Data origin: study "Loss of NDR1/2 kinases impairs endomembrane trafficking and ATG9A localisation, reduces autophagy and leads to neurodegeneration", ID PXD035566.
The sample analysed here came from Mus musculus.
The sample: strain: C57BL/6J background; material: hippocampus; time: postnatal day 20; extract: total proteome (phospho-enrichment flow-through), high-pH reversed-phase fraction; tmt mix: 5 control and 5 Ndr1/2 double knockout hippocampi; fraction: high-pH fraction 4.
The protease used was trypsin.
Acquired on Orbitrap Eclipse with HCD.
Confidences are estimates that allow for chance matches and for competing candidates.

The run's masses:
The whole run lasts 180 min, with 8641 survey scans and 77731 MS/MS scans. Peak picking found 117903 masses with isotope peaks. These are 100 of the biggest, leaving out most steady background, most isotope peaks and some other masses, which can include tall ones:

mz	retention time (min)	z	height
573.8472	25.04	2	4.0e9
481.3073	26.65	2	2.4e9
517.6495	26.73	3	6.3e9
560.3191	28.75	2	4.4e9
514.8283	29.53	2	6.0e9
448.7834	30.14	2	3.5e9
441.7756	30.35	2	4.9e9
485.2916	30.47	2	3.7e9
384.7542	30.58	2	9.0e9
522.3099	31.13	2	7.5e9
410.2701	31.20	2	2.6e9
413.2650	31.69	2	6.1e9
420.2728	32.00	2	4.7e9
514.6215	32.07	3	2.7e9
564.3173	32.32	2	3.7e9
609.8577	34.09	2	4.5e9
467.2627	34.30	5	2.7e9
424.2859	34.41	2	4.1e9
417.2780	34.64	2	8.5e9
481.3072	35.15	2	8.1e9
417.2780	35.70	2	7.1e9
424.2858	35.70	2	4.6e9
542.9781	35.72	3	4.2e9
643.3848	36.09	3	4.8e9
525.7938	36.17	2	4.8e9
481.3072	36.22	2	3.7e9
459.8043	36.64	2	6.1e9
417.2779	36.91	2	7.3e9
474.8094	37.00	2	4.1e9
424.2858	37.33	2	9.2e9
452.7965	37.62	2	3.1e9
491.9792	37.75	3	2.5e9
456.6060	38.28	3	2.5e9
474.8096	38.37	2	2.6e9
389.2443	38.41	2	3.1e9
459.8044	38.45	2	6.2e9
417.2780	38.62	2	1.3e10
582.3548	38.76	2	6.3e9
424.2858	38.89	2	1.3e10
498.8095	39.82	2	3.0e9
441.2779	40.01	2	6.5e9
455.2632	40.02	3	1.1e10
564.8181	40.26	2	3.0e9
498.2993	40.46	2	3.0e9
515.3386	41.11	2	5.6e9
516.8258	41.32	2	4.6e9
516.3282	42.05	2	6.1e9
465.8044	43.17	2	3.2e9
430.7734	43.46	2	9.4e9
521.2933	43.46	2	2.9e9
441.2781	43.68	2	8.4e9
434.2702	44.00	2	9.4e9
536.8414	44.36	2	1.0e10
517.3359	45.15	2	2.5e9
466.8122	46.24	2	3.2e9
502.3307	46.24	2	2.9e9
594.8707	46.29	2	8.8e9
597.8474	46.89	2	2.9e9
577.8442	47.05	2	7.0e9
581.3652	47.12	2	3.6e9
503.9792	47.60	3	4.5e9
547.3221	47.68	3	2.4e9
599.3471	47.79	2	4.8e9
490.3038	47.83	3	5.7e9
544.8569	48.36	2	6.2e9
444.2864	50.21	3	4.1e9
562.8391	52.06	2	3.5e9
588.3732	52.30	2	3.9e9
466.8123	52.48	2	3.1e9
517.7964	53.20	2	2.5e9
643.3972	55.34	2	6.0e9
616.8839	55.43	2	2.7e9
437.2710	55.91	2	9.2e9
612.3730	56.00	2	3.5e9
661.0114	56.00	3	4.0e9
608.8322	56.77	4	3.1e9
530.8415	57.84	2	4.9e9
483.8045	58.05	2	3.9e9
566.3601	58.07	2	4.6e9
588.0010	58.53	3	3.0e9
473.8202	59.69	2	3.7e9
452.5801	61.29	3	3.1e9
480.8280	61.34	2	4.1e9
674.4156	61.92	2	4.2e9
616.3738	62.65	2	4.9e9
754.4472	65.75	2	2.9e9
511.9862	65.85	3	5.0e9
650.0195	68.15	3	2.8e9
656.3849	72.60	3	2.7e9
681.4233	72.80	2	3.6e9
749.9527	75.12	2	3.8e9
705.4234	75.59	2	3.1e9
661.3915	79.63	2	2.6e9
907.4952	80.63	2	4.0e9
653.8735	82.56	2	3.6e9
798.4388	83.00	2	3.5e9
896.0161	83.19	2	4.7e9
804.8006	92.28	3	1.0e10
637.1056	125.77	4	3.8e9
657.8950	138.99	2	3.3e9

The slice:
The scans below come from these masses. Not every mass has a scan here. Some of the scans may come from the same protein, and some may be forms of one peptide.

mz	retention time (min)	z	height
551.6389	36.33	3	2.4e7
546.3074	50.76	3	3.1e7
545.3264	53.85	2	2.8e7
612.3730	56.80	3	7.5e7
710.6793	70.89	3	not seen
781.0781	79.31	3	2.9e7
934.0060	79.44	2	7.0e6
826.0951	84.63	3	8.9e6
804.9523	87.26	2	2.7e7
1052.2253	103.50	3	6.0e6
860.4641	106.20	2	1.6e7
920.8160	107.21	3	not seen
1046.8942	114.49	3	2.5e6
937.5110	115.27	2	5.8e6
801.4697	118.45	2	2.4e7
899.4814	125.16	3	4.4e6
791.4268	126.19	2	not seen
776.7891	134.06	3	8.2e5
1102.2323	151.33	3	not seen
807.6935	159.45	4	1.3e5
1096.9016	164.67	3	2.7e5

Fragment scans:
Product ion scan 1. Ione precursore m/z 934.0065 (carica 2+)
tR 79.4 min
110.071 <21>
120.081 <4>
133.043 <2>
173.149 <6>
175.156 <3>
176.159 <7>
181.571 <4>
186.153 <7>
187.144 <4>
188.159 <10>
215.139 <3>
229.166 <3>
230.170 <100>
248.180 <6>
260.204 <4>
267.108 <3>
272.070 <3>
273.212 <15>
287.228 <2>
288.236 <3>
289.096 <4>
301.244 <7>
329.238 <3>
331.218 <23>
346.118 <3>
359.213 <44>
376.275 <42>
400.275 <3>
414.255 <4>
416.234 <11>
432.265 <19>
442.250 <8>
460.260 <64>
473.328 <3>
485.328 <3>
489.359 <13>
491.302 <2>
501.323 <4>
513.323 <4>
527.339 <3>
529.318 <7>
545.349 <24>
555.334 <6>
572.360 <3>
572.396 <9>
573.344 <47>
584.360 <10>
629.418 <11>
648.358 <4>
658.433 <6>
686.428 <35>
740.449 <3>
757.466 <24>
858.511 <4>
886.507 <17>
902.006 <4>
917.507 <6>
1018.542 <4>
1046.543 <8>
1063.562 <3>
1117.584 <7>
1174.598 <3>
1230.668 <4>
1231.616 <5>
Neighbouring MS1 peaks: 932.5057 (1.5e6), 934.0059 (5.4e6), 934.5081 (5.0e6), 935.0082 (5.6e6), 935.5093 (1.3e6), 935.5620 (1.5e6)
Ranked matches:
1. (tmt)-ETILAEC(cam)QGM(ox)IK(tmt): 99%
Labelled peaks: y1 = 376.275; y2 = 489.359; b1 = 359.213; b2 = 460.260; b3 = 573.344; b4 = 686.428; b5 = 757.466; b6 = 886.507; b7 = 1046.543; b8 = 1174.598; b9 = 1231.616; y3-CH4SO = 572.396; y4-CH4SO = 629.418; y6-CH4SO = 917.507; y8-CH4SO = 1117.584; y9-CH4SO = 1230.668; b2-H2O = 442.250; b3-H2O = 555.334; a1 = 331.218; a2 = 432.265; a3 = 545.349; a4 = 658.433; a6 = 858.511; a7 = 1018.542; precursor-CH4SO^2+ = 902.006; internal-TI-CO = 187.144; internal-TI = 215.139; internal-C(cam)Q = 289.096; internal-C(cam)QG = 346.118; imm C(cam) = 133.043; tag ion = 230.170

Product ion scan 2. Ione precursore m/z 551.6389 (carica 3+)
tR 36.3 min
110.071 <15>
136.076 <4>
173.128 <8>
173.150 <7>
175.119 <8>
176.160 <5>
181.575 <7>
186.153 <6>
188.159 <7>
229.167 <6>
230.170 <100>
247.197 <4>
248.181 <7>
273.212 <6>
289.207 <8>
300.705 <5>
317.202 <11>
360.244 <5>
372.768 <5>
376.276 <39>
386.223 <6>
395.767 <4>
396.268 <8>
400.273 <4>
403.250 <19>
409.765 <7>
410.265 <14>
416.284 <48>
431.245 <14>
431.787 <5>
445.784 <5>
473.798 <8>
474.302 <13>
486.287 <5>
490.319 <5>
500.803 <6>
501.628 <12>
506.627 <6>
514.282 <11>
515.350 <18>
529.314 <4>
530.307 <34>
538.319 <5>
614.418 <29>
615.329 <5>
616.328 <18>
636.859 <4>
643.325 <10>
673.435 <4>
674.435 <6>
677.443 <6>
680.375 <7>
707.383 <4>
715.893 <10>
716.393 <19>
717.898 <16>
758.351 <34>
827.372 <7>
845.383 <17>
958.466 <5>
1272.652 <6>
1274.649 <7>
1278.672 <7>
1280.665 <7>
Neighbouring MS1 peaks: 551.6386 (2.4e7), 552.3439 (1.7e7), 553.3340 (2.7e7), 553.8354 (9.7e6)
Ranked matches:
1. (tmt)-SNM(ox)EDSIVRK(tmt): 99%
Labelled peaks: y1 = 376.276; y4^2+ = 372.768; y5^2+ = 416.284; y6^2+ = 473.798; y7^2+ = 538.319; b1 = 317.202; b2 = 431.245; y2-NH3 = 515.350; y3-NH3 = 614.418; y7-H2O^2+ = 529.314; b3-CH4SO = 514.282; b4-CH4SO = 643.325; b5-CH4SO = 758.351; b6-CH4SO = 845.383; b7-CH4SO = 958.466; a1 = 289.207; a2 = 403.250; precursor-CH4SO^3+ = 530.307; tag ion = 230.170

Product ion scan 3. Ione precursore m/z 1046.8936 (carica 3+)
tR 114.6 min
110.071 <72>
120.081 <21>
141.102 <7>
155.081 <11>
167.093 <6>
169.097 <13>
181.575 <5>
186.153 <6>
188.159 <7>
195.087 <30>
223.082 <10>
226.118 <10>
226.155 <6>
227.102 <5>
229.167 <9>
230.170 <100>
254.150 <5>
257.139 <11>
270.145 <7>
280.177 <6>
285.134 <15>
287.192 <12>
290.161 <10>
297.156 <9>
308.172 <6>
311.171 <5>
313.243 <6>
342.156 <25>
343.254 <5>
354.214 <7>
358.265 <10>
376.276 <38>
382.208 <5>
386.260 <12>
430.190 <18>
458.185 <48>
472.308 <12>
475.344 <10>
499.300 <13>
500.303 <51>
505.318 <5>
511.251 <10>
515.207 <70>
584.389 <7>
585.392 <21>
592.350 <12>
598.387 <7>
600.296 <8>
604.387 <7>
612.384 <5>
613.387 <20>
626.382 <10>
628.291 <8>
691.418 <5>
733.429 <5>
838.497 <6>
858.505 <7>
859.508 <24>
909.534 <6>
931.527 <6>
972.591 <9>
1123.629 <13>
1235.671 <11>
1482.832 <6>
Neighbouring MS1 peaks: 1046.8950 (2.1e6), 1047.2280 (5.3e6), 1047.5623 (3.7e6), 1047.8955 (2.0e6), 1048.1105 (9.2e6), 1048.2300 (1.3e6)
Ranked matches:
1. (ac)-MFHGIPATPGVGAPGNK(tmt)PELYEEVK(tmt): 90%
Labelled peaks: y1 = 376.276; y2 = 475.344; y3 = 604.387; y4 = 733.429; y8 = 1235.671; b3 = 458.185; b4 = 515.207; b5 = 628.291; y1-H2O = 358.265; a3 = 430.190; a5 = 600.296; internal-GAP = 226.118; internal-PGV = 254.150; internal-PAT = 270.145; internal-HGI = 308.172; internal-PGVG = 311.171; internal-FHG = 342.156; internal-PGVGA = 382.208; internal-PGNK(tmt) = 626.382; imm H = 110.071; imm F = 120.081; tag ion = 230.170

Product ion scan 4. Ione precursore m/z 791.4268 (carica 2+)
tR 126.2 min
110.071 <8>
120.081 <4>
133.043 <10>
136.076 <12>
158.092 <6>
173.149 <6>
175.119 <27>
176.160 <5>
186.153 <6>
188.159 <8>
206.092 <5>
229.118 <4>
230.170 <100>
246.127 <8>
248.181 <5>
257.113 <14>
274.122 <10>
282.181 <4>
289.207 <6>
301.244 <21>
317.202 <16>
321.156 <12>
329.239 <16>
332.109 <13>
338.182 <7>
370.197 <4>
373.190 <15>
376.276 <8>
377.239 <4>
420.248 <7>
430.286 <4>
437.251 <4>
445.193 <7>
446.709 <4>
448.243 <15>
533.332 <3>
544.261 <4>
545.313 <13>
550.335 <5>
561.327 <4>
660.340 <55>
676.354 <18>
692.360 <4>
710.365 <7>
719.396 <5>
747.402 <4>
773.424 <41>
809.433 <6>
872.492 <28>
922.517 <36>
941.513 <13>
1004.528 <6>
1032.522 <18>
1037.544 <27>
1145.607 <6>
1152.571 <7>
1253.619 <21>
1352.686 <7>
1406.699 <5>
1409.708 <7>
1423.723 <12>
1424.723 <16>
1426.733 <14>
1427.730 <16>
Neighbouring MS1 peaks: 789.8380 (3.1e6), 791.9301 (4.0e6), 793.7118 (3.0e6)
Ranked matches:
1. (tmt)-VTDDLVC(cam)LVYR: 99%
Labelled peaks: y1 = 175.119; y2 = 338.182; y3 = 437.251; y4 = 550.335; y5 = 710.365; y6 = 809.433; y7 = 922.517; y8 = 1037.544; y9 = 1152.571; y10 = 1253.619; b1 = 329.239; b2 = 430.286; b3 = 545.313; b4 = 660.340; b5 = 773.424; b6 = 872.492; b7 = 1032.522; b8 = 1145.607; y1-NH3 = 158.092; y2-NH3 = 321.156; a1 = 301.244; a7 = 1004.528; internal-DL = 229.118; internal-C(cam)L-CO = 246.127; internal-C(cam)L = 274.122; internal-TDD = 332.109; internal-LVC(cam) = 373.190; internal-TDDL = 445.193; imm C(cam) = 133.043; imm Y = 136.076; tag ion = 230.170

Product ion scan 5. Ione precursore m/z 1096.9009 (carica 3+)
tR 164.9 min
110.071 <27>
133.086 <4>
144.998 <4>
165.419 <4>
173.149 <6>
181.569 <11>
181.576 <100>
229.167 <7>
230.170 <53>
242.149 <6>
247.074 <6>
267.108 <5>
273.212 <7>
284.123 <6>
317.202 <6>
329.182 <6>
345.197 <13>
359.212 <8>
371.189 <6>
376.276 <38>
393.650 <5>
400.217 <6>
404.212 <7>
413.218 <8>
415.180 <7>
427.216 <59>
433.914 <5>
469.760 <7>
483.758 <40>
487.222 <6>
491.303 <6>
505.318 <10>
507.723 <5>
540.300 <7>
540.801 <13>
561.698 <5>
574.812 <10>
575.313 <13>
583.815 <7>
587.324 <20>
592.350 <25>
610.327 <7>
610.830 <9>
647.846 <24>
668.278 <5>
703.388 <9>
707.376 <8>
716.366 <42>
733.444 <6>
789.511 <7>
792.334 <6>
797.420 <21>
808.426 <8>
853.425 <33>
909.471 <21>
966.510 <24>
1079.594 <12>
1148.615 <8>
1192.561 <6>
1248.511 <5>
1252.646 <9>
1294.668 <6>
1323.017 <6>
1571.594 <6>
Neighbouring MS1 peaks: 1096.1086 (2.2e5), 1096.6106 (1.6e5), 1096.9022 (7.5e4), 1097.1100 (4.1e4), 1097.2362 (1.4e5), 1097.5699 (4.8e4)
Ranked matches:
1. (tmt)-DLEEHIISAGLADMVAAAETITTDSEK(tmt): 99%
Labelled peaks: y1 = 376.276; y2 = 505.318; y3 = 592.350; y4 = 707.376; y5 = 808.426; y6 = 909.471; y9 = 1252.646; b1 = 345.197; b3 = 587.324; b4 = 716.366; b5 = 853.425; b5^2+ = 427.216; b6 = 966.510; b6^2+ = 483.758; b7 = 1079.594; b7^2+ = 540.300; b8^2+ = 583.815; b10^2+ = 647.846; b13^2+ = 797.420; b8-H2O = 1148.615; b8-H2O^2+ = 574.812; b9-H2O^2+ = 610.327; a1 = 317.202; internal-AGL = 242.149; internal-DM = 247.074; internal-EH = 267.108; internal-ISAG = 329.182; imm H = 110.071; tag ion = 230.170; b8-H2O^2+ 13C = 575.313; b9-H2O^2+ 13C = 610.830

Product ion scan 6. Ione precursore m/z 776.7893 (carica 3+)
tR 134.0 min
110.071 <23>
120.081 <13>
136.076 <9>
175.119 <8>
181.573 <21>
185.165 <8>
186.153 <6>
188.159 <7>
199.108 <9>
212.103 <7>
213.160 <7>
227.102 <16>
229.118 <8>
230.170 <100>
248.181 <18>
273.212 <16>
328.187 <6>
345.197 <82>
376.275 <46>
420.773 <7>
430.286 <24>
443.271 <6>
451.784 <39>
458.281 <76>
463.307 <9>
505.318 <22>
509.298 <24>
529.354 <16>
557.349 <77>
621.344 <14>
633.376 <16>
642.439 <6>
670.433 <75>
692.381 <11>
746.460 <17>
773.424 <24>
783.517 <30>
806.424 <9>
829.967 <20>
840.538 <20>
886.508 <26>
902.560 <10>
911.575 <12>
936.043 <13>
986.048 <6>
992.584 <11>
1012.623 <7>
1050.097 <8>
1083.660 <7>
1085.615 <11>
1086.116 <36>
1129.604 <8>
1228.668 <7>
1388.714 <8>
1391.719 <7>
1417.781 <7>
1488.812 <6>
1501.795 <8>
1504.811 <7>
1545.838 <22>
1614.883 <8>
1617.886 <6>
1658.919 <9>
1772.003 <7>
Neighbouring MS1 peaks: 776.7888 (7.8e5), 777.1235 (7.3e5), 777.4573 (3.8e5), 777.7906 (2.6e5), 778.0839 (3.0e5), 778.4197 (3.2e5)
Ranked matches:
1. (tmt)-DLVLLGATAVEDRLQEK(tmt): 99%
Labelled peaks: y1 = 376.275; y2 = 505.318; y3 = 633.376; y4 = 746.460; y5 = 902.560; y5^2+ = 451.784; y6^2+ = 509.298; y10 = 1417.781; y11 = 1488.812; y12 = 1545.838; y12^2+ = 773.424; y13 = 1658.919; y13^2+ = 829.967; y14 = 1772.003; y14^2+ = 886.508; y15^2+ = 936.043; y16^2+ = 992.584; b1 = 345.197; b2 = 458.281; b3 = 557.349; b4 = 670.433; b5 = 783.517; b6 = 840.538; b7 = 911.575; b8 = 1012.623; b9 = 1083.660; y5-NH3^2+ = 443.271; y7-NH3 = 1129.604; y8-NH3 = 1228.668; a2 = 430.286; a3 = 529.354; a4 = 642.439; internal-LV-CO = 185.165; internal-LV = 213.160; internal-VE = 229.118; tag ion = 230.170

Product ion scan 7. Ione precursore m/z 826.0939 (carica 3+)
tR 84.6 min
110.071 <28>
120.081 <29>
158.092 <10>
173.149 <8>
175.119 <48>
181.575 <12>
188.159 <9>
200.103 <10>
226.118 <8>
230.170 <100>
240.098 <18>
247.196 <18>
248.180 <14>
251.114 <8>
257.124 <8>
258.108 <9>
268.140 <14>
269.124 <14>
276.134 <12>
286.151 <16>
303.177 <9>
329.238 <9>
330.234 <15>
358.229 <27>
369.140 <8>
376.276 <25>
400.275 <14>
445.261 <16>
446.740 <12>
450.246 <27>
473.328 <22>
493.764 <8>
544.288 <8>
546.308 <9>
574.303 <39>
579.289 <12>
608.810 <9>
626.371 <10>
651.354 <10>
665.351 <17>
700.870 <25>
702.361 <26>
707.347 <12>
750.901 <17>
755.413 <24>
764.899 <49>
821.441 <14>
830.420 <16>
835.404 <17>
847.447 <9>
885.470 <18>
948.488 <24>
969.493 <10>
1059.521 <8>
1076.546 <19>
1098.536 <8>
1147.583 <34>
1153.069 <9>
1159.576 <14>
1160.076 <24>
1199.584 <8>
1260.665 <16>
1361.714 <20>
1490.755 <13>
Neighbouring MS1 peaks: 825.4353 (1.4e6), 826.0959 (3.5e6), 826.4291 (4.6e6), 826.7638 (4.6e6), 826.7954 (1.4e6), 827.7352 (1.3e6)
Ranked matches:
1. (tmt)-QSEQQRETLAQLQQEFQR: 99%
Labelled peaks: y1 = 175.119; y2 = 303.177; y3 = 450.246; y4 = 579.289; y5 = 707.347; y6 = 835.404; y7 = 948.488; y8 = 1076.546; y9 = 1147.583; y10 = 1260.665; y11 = 1361.714; y12 = 1490.755; b1 = 358.229; b2 = 445.261; b3 = 574.303; b4 = 702.361; b5 = 830.420; b6^2+ = 493.764; b8^2+ = 608.810; b9^2+ = 665.351; b10^2+ = 700.870; b11^2+ = 764.899; b12^2+ = 821.441; b13^2+ = 885.470; y1-NH3 = 158.092; y2-NH3 = 286.151; y8-NH3 = 1059.521; b6-NH3 = 969.493; b7-NH3 = 1098.536; b8-NH3 = 1199.584; a1 = 330.234; a3 = 546.308; internal-AQ = 200.103; internal-EQ-H2O = 240.098; internal-QQ = 257.124; internal-EQ = 258.108; internal-FQ = 276.134; imm F = 120.081; tag ion = 230.170

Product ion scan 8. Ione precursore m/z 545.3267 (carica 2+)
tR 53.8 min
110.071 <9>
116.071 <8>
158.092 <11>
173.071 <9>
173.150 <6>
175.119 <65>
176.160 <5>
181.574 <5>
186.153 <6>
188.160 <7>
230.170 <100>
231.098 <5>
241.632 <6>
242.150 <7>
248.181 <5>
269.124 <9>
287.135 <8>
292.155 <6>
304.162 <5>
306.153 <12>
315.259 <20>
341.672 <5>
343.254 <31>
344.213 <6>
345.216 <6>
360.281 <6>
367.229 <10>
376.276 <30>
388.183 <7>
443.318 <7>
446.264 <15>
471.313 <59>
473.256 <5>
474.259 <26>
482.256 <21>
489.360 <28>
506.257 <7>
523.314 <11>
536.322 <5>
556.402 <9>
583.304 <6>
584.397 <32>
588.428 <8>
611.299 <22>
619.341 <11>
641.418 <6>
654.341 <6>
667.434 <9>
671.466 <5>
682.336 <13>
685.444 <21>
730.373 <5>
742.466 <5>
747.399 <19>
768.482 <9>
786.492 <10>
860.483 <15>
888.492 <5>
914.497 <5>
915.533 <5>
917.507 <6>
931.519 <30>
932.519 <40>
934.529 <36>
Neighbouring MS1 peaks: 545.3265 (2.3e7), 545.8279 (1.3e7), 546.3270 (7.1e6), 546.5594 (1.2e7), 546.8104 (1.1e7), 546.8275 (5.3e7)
Ranked matches:
1. (tmt)-LQLTTER: 99%
Labelled peaks: y1 = 175.119; y2 = 304.162; y4 = 506.257; y5 = 619.341; y6 = 747.399; b1 = 343.254; b2 = 471.313; b3 = 584.397; b4 = 685.444; b5 = 786.492; b6 = 915.533; y1-NH3 = 158.092; y2-NH3 = 287.135; y3-NH3 = 388.183; y6-NH3 = 730.373; b4-H2O = 667.434; b5-H2O = 768.482; a1 = 315.259; a2 = 443.318; a3 = 556.402; precursor-H2O^2+ = 536.322; tag ion = 230.170

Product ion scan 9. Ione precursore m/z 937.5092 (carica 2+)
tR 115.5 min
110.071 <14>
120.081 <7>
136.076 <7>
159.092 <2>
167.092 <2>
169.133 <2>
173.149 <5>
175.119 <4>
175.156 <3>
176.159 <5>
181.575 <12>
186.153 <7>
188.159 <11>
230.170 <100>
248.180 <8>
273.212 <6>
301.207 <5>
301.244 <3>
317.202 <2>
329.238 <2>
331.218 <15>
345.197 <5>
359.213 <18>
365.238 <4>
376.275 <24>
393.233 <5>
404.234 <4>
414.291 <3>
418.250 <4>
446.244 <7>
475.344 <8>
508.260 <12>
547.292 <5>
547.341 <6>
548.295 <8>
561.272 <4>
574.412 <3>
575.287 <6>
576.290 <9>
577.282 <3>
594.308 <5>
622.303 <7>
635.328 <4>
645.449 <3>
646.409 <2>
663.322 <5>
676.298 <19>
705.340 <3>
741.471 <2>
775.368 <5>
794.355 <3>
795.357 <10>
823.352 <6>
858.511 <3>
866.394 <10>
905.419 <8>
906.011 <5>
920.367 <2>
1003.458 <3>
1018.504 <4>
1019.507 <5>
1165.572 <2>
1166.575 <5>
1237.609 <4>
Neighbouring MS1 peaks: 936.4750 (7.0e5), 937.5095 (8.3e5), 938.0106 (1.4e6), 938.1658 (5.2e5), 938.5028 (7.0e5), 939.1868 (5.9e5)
Ranked matches:
1. (tmt)-YDNM(ox)AELFAVVK(tmt): 99%
Labelled peaks: y1 = 376.275; y2 = 475.344; y3 = 574.412; y4 = 645.449; b1 = 393.233; b2 = 508.260; b3 = 622.303; b4-CH4SO = 705.340; b5-NH3 = 823.352; b6-CH4SO = 905.419; b7-CH4SO = 1018.504; b8-CH4SO = 1165.572; a1 = 365.238; a3 = 594.308; imm F = 120.081; imm Y = 136.076; tag ion = 230.170; b7-CH4SO 13C = 1019.507

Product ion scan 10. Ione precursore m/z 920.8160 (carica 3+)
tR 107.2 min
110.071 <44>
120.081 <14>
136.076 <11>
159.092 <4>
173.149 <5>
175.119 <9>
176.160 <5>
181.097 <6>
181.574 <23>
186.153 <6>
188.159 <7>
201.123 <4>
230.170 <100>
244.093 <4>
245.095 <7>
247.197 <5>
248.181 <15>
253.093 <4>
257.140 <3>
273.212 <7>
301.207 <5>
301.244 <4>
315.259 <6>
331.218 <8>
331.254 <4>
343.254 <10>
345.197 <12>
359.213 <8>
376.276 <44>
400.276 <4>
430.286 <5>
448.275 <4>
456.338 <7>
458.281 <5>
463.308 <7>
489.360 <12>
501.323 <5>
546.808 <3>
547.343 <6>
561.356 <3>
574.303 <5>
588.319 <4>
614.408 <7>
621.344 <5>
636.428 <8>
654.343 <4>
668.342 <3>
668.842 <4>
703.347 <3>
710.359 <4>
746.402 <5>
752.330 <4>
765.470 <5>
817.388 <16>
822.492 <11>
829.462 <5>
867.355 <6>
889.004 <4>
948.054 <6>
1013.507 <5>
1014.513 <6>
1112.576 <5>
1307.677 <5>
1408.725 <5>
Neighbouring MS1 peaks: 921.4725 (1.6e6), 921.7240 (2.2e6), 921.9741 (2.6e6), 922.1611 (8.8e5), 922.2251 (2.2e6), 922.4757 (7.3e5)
Ranked matches:
1. (tmt)-TREFLNESETPM(ox)ASVGEFLK(tmt) at M+1: 90%
Labelled peaks: y1 = 376.276; y2 = 489.360; y3 = 636.428; y4 = 765.470; y5 = 822.492; b1 = 331.218; b9^2+ = 668.342; b4-NH3 = 746.402; imm F = 120.081; tag ion = 230.170; b9^2+ 13C = 668.842

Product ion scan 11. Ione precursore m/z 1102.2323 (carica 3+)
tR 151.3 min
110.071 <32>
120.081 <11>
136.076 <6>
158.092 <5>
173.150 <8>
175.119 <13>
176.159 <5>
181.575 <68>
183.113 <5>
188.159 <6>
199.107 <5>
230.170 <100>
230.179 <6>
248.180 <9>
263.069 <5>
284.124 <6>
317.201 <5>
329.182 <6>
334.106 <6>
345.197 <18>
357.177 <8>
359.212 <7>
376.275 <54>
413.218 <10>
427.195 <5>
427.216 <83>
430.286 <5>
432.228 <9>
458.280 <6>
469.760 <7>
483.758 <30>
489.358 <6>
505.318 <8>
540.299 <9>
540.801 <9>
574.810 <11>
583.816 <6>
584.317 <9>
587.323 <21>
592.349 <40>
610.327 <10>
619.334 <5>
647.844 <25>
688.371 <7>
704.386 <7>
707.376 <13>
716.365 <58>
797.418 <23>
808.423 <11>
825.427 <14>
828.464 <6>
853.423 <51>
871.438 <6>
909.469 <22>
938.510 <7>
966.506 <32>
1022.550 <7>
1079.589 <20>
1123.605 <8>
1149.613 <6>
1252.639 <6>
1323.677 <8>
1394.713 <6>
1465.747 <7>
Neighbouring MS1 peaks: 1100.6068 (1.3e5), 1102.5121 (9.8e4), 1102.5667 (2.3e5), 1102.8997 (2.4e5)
Against scan 5, this peptide measures about 15.99 Da heavier. Shared peaks include scan 5's b13^2+, y1, y2, y3, y4, y5, y6 and y9.
Ranked matches:
1. (tmt)-DLEEHIISAGLADM(ox)VAAAETITTDSEK(tmt): 99%
Labelled peaks: y1 = 376.275; y2 = 505.318; y3 = 592.349; y4 = 707.376; y5 = 808.423; y6 = 909.469; y7 = 1022.550; y8 = 1123.605; y9 = 1252.639; y10 = 1323.677; y11 = 1394.713; y12 = 1465.747; b1 = 345.197; b2 = 458.280; b3 = 587.323; b4 = 716.365; b5 = 853.423; b5^2+ = 427.216; b6 = 966.506; b6^2+ = 483.758; b7 = 1079.589; b7^2+ = 540.299; b8^2+ = 583.816; b9^2+ = 619.334; b10^2+ = 647.844; b11^2+ = 704.386; b13^2+ = 797.418; b8-H2O^2+ = 574.810; b9-H2O^2+ = 610.327; a1 = 317.201; a2 = 430.286; a4 = 688.371; a5 = 825.427; a6 = 938.510; internal-DM(ox) = 263.069; internal-ISAG = 329.182; internal-ADM(ox) = 334.106; internal-GLAD = 357.177; imm H = 110.071; tag ion = 230.170; b7^2+ 13C = 540.801

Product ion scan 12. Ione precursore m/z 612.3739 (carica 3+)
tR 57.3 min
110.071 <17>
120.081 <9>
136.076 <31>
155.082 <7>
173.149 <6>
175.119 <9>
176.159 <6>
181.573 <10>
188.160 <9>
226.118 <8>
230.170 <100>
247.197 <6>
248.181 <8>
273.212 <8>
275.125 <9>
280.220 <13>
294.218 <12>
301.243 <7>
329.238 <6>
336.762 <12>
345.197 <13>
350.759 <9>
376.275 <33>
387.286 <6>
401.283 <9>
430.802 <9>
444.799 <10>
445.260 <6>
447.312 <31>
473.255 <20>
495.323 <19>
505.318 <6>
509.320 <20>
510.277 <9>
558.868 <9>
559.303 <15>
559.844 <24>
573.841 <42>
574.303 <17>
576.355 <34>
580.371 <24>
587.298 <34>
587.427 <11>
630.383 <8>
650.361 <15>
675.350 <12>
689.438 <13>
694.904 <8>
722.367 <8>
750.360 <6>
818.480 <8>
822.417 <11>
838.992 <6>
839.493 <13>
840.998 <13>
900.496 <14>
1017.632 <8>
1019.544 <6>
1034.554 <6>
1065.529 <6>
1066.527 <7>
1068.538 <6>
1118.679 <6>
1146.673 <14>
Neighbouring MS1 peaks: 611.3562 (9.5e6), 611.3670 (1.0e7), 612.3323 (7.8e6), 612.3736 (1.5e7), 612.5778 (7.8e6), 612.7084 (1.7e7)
Ranked matches:
1. (tmt)-K(tmt)LTSEEIEAK(tmt): 99%
Labelled peaks: y1 = 376.275; y2 = 447.312; y3 = 576.355; y4 = 689.438; y5 = 818.480; y7 = 1034.554; b1 = 587.427; b1^2+ = 294.218; b2^2+ = 350.759; b3^2+ = 401.283; b4^2+ = 444.799; b5 = 1017.632; b5^2+ = 509.320; b6 = 1146.673; b6^2+ = 573.841; b7^2+ = 630.383; b8^2+ = 694.904; y8-H2O^2+ = 559.303; a6 = 1118.679; tag ion = 230.170

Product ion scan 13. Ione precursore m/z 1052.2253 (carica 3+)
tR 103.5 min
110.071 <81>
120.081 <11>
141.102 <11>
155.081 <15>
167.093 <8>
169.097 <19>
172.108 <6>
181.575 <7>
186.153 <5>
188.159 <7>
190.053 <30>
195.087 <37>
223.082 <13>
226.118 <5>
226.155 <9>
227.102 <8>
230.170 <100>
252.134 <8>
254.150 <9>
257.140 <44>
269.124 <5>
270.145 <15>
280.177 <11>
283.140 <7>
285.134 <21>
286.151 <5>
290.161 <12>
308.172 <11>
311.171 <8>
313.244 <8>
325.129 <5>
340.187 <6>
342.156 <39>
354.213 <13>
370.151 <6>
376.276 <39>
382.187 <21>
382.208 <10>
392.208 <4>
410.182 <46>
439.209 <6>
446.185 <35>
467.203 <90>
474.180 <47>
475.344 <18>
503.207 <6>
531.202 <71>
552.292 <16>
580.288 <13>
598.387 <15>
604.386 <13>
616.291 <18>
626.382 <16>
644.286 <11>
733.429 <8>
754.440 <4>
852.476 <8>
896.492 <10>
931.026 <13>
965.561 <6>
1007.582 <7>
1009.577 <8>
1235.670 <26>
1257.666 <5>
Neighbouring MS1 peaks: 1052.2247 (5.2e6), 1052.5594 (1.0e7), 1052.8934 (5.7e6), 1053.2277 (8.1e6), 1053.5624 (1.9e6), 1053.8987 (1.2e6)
Compared with scan 3, this peptide measures about 16.00 Da heavier. Recurring here: scan 3's y1, y2, y3, y4 and y8. Moved by the same mass: that scan's b3 to 474.180, b4 to 531.202, b5 to 644.286.
Ranked matches:
1. (ac)-M(ox)FHGIPATPGVGAPGNK(tmt)PELYEEVK(tmt): 99%
Labelled peaks: y1 = 376.276; y2 = 475.344; y3 = 604.386; y4 = 733.429; y5 = 896.492; y6 = 1009.577; y8 = 1235.670; y12^2+ = 931.026; b1 = 190.053; b3 = 474.180; b4 = 531.202; b5 = 644.286; b3-CH4SO = 410.182; b4-CH4SO = 467.203; b5-CH4SO = 580.288; a3 = 446.185; a4 = 503.207; a5 = 616.291; internal-GAP = 226.118; internal-PAT-H2O = 252.134; internal-PGV = 254.150; internal-PGN = 269.124; internal-PAT = 270.145; internal-GAPG = 283.140; internal-HGI = 308.172; internal-PGVG = 311.171; internal-PEL = 340.187; internal-FHG = 342.156; internal-PGVGA = 382.208; internal-PGNK(tmt) = 626.382; internal-PGNK(tmt)PE = 852.476; imm H = 110.071; imm F = 120.081; tag ion = 230.170

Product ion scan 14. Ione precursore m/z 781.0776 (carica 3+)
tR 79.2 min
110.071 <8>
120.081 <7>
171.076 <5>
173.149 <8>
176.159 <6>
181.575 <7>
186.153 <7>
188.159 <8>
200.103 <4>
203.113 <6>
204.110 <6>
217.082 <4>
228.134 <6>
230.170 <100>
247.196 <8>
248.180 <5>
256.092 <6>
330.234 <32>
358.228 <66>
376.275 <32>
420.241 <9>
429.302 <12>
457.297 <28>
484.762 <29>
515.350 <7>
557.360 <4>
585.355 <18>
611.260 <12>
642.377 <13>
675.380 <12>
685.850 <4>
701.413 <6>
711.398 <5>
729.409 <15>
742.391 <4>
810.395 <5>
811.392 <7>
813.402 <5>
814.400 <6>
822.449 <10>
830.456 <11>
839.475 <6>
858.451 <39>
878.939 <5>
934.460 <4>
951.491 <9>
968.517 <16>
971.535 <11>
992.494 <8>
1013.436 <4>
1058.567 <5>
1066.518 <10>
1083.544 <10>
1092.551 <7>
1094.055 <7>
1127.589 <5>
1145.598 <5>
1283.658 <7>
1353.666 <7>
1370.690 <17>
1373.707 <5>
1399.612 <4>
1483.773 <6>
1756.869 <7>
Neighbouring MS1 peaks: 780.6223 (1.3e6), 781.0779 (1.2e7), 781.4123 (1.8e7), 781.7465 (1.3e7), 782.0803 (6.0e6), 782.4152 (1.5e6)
Ranked matches:
1. (tmt)-QVQGSEISSIDEFC(cam)RK(tmt): 99%
Labelled peaks: y1 = 376.275; y4 = 839.475; y4^2+ = 420.241; y5 = 968.517; y5^2+ = 484.762; y6 = 1083.544; y8 = 1283.658; y9 = 1370.690; y9^2+ = 685.850; y10 = 1483.773; y10^2+ = 742.391; y13 = 1756.869; y13^2+ = 878.939; y15^2+ = 992.494; b1 = 358.228; b2 = 457.297; b3 = 585.355; b4 = 642.377; b5 = 729.409; b6 = 858.451; b7 = 971.535; b8 = 1058.567; b9 = 1145.598; b11 = 1373.707; y2-NH3 = 515.350; y3-NH3 = 675.380; y4-NH3 = 822.449; y5-NH3 = 951.491; y6-NH3 = 1066.518; y9-NH3 = 1353.666; y14-NH3^2+ = 934.460; b5-H2O = 711.398; b9-H2O = 1127.589; a1 = 330.234; a2 = 429.302; a3 = 557.360; a5 = 701.413; a6 = 830.456; internal-SE = 217.082; internal-VQ = 228.134; imm F = 120.081; tag ion = 230.170

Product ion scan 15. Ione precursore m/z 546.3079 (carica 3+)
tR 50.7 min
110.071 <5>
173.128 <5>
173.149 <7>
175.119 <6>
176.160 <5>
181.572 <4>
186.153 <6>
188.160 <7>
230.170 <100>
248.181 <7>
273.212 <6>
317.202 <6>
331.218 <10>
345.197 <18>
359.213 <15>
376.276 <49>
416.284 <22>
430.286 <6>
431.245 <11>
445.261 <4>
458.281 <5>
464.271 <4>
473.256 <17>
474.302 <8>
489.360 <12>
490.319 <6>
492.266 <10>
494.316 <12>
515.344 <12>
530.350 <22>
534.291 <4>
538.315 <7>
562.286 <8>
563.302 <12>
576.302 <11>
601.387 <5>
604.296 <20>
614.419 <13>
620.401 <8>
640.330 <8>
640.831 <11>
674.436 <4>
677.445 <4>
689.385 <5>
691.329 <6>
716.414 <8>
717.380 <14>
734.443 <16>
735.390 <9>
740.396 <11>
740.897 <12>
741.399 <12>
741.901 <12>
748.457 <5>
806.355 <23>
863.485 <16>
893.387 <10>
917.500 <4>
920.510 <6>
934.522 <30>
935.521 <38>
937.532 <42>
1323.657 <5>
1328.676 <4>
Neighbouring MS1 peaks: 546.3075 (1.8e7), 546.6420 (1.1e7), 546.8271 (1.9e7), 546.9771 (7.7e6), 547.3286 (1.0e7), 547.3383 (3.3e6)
Compared with scan 2, the neutral mass is about 15.99 Da lighter. Shared peaks include that scan's b1, b2, y1, y5^2+ and y7^2+.
Ranked matches:
1. (tmt)-SNMEDSIVRK(tmt): 99%
Labelled peaks: y1 = 376.276; y5^2+ = 416.284; y7^2+ = 538.315; y7^3+ = 359.213; b1 = 317.202; b2 = 431.245; b3 = 562.286; b4 = 691.329; b5 = 806.355; b6 = 893.387; y3-NH3 = 614.419; a3 = 534.291; tag ion = 230.170

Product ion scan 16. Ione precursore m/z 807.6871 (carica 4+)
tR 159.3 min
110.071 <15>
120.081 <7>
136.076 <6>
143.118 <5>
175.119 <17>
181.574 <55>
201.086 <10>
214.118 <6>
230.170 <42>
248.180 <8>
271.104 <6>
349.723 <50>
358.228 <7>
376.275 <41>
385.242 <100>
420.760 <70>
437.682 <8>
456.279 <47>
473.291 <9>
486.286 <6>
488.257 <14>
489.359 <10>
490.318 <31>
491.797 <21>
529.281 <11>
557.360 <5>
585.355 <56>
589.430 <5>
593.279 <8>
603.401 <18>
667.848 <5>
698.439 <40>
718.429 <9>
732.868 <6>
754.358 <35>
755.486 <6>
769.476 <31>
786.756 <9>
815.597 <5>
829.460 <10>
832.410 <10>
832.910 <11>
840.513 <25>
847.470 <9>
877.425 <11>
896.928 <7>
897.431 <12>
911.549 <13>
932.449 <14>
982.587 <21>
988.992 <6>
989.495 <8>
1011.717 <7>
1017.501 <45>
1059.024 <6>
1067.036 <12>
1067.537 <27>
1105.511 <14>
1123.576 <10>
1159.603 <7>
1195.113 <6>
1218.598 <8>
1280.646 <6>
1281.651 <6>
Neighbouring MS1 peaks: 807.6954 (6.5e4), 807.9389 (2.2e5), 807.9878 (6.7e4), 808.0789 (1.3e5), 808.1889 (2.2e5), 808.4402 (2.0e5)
Ranked matches:
1. (tmt)-QAGVLAAAALVGLAEAEEVLPRDHENAQR: 99%
Labelled peaks: y1 = 175.119; y4 = 488.257; y6 = 754.358; y11^2+ = 667.848; y14^2+ = 832.410; y15^2+ = 896.928; y16^2+ = 932.449; y17^2+ = 988.992; y18^2+ = 1017.501; y19^2+ = 1067.036; y20^2+ = 1123.576; b1 = 358.228; b3 = 486.286; b4 = 585.355; b5 = 698.439; b6 = 769.476; b7 = 840.513; b8 = 911.549; b9 = 982.587; y9-NH3 = 1105.511; y10-NH3 = 1218.598; a4 = 557.360; internal-AAA = 214.118; imm H = 110.071; tag ion = 230.170; y14^2+ 13C = 832.910; y15^2+ 13C = 897.431; y17^2+ 13C = 989.495; y19^2+ 13C = 1067.537

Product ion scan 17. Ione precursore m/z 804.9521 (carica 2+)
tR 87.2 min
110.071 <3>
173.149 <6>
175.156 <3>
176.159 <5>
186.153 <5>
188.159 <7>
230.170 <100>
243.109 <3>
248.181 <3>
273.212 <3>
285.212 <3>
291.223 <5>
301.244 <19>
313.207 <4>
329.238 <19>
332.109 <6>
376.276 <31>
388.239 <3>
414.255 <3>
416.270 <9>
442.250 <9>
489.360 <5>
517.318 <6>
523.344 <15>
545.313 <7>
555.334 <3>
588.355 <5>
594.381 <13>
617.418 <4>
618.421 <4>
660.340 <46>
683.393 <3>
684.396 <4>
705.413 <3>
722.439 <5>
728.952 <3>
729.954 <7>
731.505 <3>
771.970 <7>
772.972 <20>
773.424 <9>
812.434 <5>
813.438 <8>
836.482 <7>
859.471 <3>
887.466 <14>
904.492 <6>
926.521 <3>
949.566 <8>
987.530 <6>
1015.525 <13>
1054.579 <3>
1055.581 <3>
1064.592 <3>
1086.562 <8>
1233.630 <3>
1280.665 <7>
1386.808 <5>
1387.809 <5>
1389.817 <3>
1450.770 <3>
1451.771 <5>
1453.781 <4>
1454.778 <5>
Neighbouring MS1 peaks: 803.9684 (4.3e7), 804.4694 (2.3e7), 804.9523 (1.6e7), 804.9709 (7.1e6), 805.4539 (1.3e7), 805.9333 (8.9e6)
Ranked matches:
1. (tmt)-VSEDLNQAFK(tmt): 99%
Labelled peaks: y1 = 376.276; y2 = 523.344; y3 = 594.381; y4 = 722.439; y5 = 836.482; y6 = 949.566; y7 = 1064.592; y9 = 1280.665; b1 = 329.238; b2 = 416.270; b3 = 545.313; b4 = 660.340; b5 = 773.424; b6 = 887.466; b7 = 1015.525; b8 = 1086.562; b9 = 1233.630; y4-NH3 = 705.413; a1 = 301.244; a3 = 517.318; a6 = 859.471; a7 = 987.530; internal-NQ = 243.109; internal-SED = 332.109; tag ion = 230.170

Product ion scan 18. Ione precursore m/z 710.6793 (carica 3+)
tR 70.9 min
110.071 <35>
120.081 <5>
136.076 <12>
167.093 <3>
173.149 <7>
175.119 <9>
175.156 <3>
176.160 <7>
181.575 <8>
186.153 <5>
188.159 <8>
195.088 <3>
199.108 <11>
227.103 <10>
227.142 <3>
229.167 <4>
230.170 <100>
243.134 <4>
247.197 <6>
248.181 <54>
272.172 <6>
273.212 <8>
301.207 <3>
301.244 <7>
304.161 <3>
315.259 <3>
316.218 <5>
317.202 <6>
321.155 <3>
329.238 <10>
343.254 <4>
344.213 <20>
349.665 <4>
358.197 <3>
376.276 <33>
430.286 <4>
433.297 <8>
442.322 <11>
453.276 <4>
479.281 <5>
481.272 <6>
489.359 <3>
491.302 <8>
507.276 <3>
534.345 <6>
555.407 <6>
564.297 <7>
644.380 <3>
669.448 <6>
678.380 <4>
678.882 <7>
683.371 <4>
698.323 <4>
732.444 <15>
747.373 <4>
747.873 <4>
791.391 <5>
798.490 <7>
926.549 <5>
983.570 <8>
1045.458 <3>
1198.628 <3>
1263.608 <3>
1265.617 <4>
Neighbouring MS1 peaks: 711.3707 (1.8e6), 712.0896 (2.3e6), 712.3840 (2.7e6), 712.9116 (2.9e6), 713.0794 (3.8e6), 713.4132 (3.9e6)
Ranked matches: none found

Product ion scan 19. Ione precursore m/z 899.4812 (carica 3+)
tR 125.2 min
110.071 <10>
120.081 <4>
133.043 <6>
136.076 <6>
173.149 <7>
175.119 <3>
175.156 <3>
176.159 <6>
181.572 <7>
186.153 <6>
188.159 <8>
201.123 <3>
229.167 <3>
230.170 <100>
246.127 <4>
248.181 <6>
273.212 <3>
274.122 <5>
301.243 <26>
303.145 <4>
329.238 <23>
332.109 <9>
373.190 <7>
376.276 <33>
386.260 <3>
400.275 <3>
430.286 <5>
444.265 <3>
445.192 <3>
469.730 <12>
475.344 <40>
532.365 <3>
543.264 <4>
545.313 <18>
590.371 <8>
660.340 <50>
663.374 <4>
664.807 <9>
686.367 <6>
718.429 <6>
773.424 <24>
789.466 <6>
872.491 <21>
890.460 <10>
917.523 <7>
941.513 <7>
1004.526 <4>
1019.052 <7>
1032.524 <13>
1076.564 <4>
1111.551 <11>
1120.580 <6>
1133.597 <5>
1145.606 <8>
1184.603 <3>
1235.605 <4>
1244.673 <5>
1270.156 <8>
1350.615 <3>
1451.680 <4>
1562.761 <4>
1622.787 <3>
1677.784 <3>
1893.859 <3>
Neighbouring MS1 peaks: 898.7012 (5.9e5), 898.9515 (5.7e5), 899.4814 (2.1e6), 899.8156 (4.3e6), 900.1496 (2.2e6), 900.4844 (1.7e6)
Relative to scan 4, this peptide measures about 1114.58 Da heavier. Shared peaks include that scan's b1, b2, b3, b4, b5, b6, b7 and b8.
Ranked matches:
1. (tmt)-VTDDLVC(cam)LVYRTDQAQDVK(tmt): 99%
Labelled peaks: y1 = 376.276; y2 = 475.344; y3 = 590.371; y4 = 718.429; y5 = 789.466; y6 = 917.523; y8 = 1133.597; y15^2+ = 1019.052; y16^2+ = 1076.564; y18^2+ = 1184.603; b1 = 329.238; b2 = 430.286; b3 = 545.313; b4 = 660.340; b5 = 773.424; b6 = 872.491; b7 = 1032.524; b8 = 1145.606; b9 = 1244.673; b13^2+ = 890.460; b17^2+ = 1111.551; a1 = 301.243; a7 = 1004.526; internal-C(cam)L-CO = 246.127; internal-C(cam)L = 274.122; internal-TDD = 332.109; internal-LVC(cam) = 373.190; internal-TDDL = 445.192; imm C(cam) = 133.043; imm Y = 136.076; tag ion = 230.170

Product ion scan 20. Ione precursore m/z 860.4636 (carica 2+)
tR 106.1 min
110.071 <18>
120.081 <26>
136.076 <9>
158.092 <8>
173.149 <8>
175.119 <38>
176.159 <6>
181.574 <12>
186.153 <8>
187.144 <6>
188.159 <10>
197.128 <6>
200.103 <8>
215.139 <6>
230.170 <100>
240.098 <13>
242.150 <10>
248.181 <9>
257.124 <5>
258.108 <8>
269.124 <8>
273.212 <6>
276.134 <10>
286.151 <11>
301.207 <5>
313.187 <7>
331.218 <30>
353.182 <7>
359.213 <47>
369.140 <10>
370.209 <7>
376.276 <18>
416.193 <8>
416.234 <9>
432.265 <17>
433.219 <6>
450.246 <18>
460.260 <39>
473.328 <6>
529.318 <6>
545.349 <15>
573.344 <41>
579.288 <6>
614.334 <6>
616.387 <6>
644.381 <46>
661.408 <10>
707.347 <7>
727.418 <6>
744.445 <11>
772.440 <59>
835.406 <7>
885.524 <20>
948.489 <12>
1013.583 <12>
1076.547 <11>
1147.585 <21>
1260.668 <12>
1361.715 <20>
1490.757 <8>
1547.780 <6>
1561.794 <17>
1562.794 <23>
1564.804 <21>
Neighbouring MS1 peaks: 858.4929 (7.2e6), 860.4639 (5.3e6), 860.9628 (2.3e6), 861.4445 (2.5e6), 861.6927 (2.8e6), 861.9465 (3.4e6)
Against scan 7, the neutral mass is about 756.35 Da lighter. Shared peaks include scan 7's y4, y5, y6, y7, y8, y9, y10 and y11.
Ranked matches:
1. (tmt)-ETLAQLQQEFQR: 99%
Labelled peaks: y1 = 175.119; y3 = 450.246; y4 = 579.288; y5 = 707.347; y6 = 835.406; y7 = 948.489; y8 = 1076.547; y9 = 1147.585; y10 = 1260.668; y11 = 1361.715; b1 = 359.213; b2 = 460.260; b3 = 573.344; b4 = 644.381; b5 = 772.440; b6 = 885.524; b7 = 1013.583; y1-NH3 = 158.092; y2-NH3 = 286.151; y3-NH3 = 433.219; a1 = 331.218; a2 = 432.265; a3 = 545.349; a4 = 616.387; a5 = 744.445; internal-TL-CO = 187.144; internal-TL-H2O = 197.128; internal-AQ = 200.103; internal-TL = 215.139; internal-QE-H2O = 240.098; internal-QL = 242.150; internal-QQ = 257.124; internal-QE = 258.108; internal-FQ = 276.134; internal-LAQ = 313.187; internal-QLQ = 370.209; imm F = 120.081; tag ion = 230.170

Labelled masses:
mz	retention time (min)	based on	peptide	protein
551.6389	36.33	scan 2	(tmt)-SNM(ox)EDSIVRK(tmt)	Cul5
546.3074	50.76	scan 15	(tmt)-SNMEDSIVRK(tmt)	Cul5
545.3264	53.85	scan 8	(tmt)-LQLTTER	Cul5
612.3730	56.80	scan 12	(tmt)-K(tmt)LTSEEIEAK(tmt)	Cul5
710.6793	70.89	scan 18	unlabelled	-
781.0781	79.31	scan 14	(tmt)-QVQGSEISSIDEFC(cam)RK(tmt)	Vps28
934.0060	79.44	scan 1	(tmt)-ETILAEC(cam)QGM(ox)IK(tmt)	Cul5
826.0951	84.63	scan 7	(tmt)-QSEQQRETLAQLQQEFQR	Pfdn6
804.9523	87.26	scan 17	(tmt)-VSEDLNQAFK(tmt)	Cul5
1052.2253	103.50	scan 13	(ac)-M(ox)FHGIPATPGVGAPGNK(tmt)PELYEEVK(tmt)	Vps28
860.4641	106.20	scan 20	(tmt)-ETLAQLQQEFQR	Pfdn6
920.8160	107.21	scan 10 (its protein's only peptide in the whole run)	(tmt)-TREFLNESETPM(ox)ASVGEFLK(tmt) at M+1	Paox (rests on one peptide)
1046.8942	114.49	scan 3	(ac)-MFHGIPATPGVGAPGNK(tmt)PELYEEVK(tmt)	Vps28
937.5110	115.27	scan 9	(tmt)-YDNM(ox)AELFAVVK(tmt)	Vps28
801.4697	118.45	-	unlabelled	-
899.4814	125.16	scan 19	(tmt)-VTDDLVC(cam)LVYRTDQAQDVK(tmt)	Srp9
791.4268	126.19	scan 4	(tmt)-VTDDLVC(cam)LVYR	Srp9
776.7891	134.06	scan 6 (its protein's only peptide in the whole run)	(tmt)-DLVLLGATAVEDRLQEK(tmt)	Atp11a (rests on one peptide)
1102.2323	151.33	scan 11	(tmt)-DLEEHIISAGLADM(ox)VAAAETITTDSEK(tmt)	Cul5
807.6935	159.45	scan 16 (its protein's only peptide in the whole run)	(tmt)-QAGVLAAAALVGLAEAEEVLPRDHENAQR	Tha1 (rests on one peptide)
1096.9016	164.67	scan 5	(tmt)-DLEEHIISAGLADMVAAAETITTDSEK(tmt)	Cul5

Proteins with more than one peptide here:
- Scans 1, 2, 5, 8, 11, 12, 15 and 17: 6 peptides of Cullin-5 (Cul5, Q9D5V5). These scans cover residues 128-137, 275-286, 313-339, 424-433, 502-511 and 692-698 of its 780 residues.
- Scans 3, 9, 13 and 14: 3 peptides of Vacuolar protein sorting-associated protein 28 homolog (Vps28, Q9D1C8). These scans cover residues 1-25, 36-47 and 83-98 of its 221 residues.
- Scans 4 and 19: 2 peptides of Signal recognition particle 9 kDa protein (Srp9, P49962). These scans cover residues 42-60 of its 86 residues.
- Scans 7 and 20: 2 peptides of Prefoldin subunit 6 (Pfdn6, Q03958). These scans cover residues 100-117 of its 127 residues.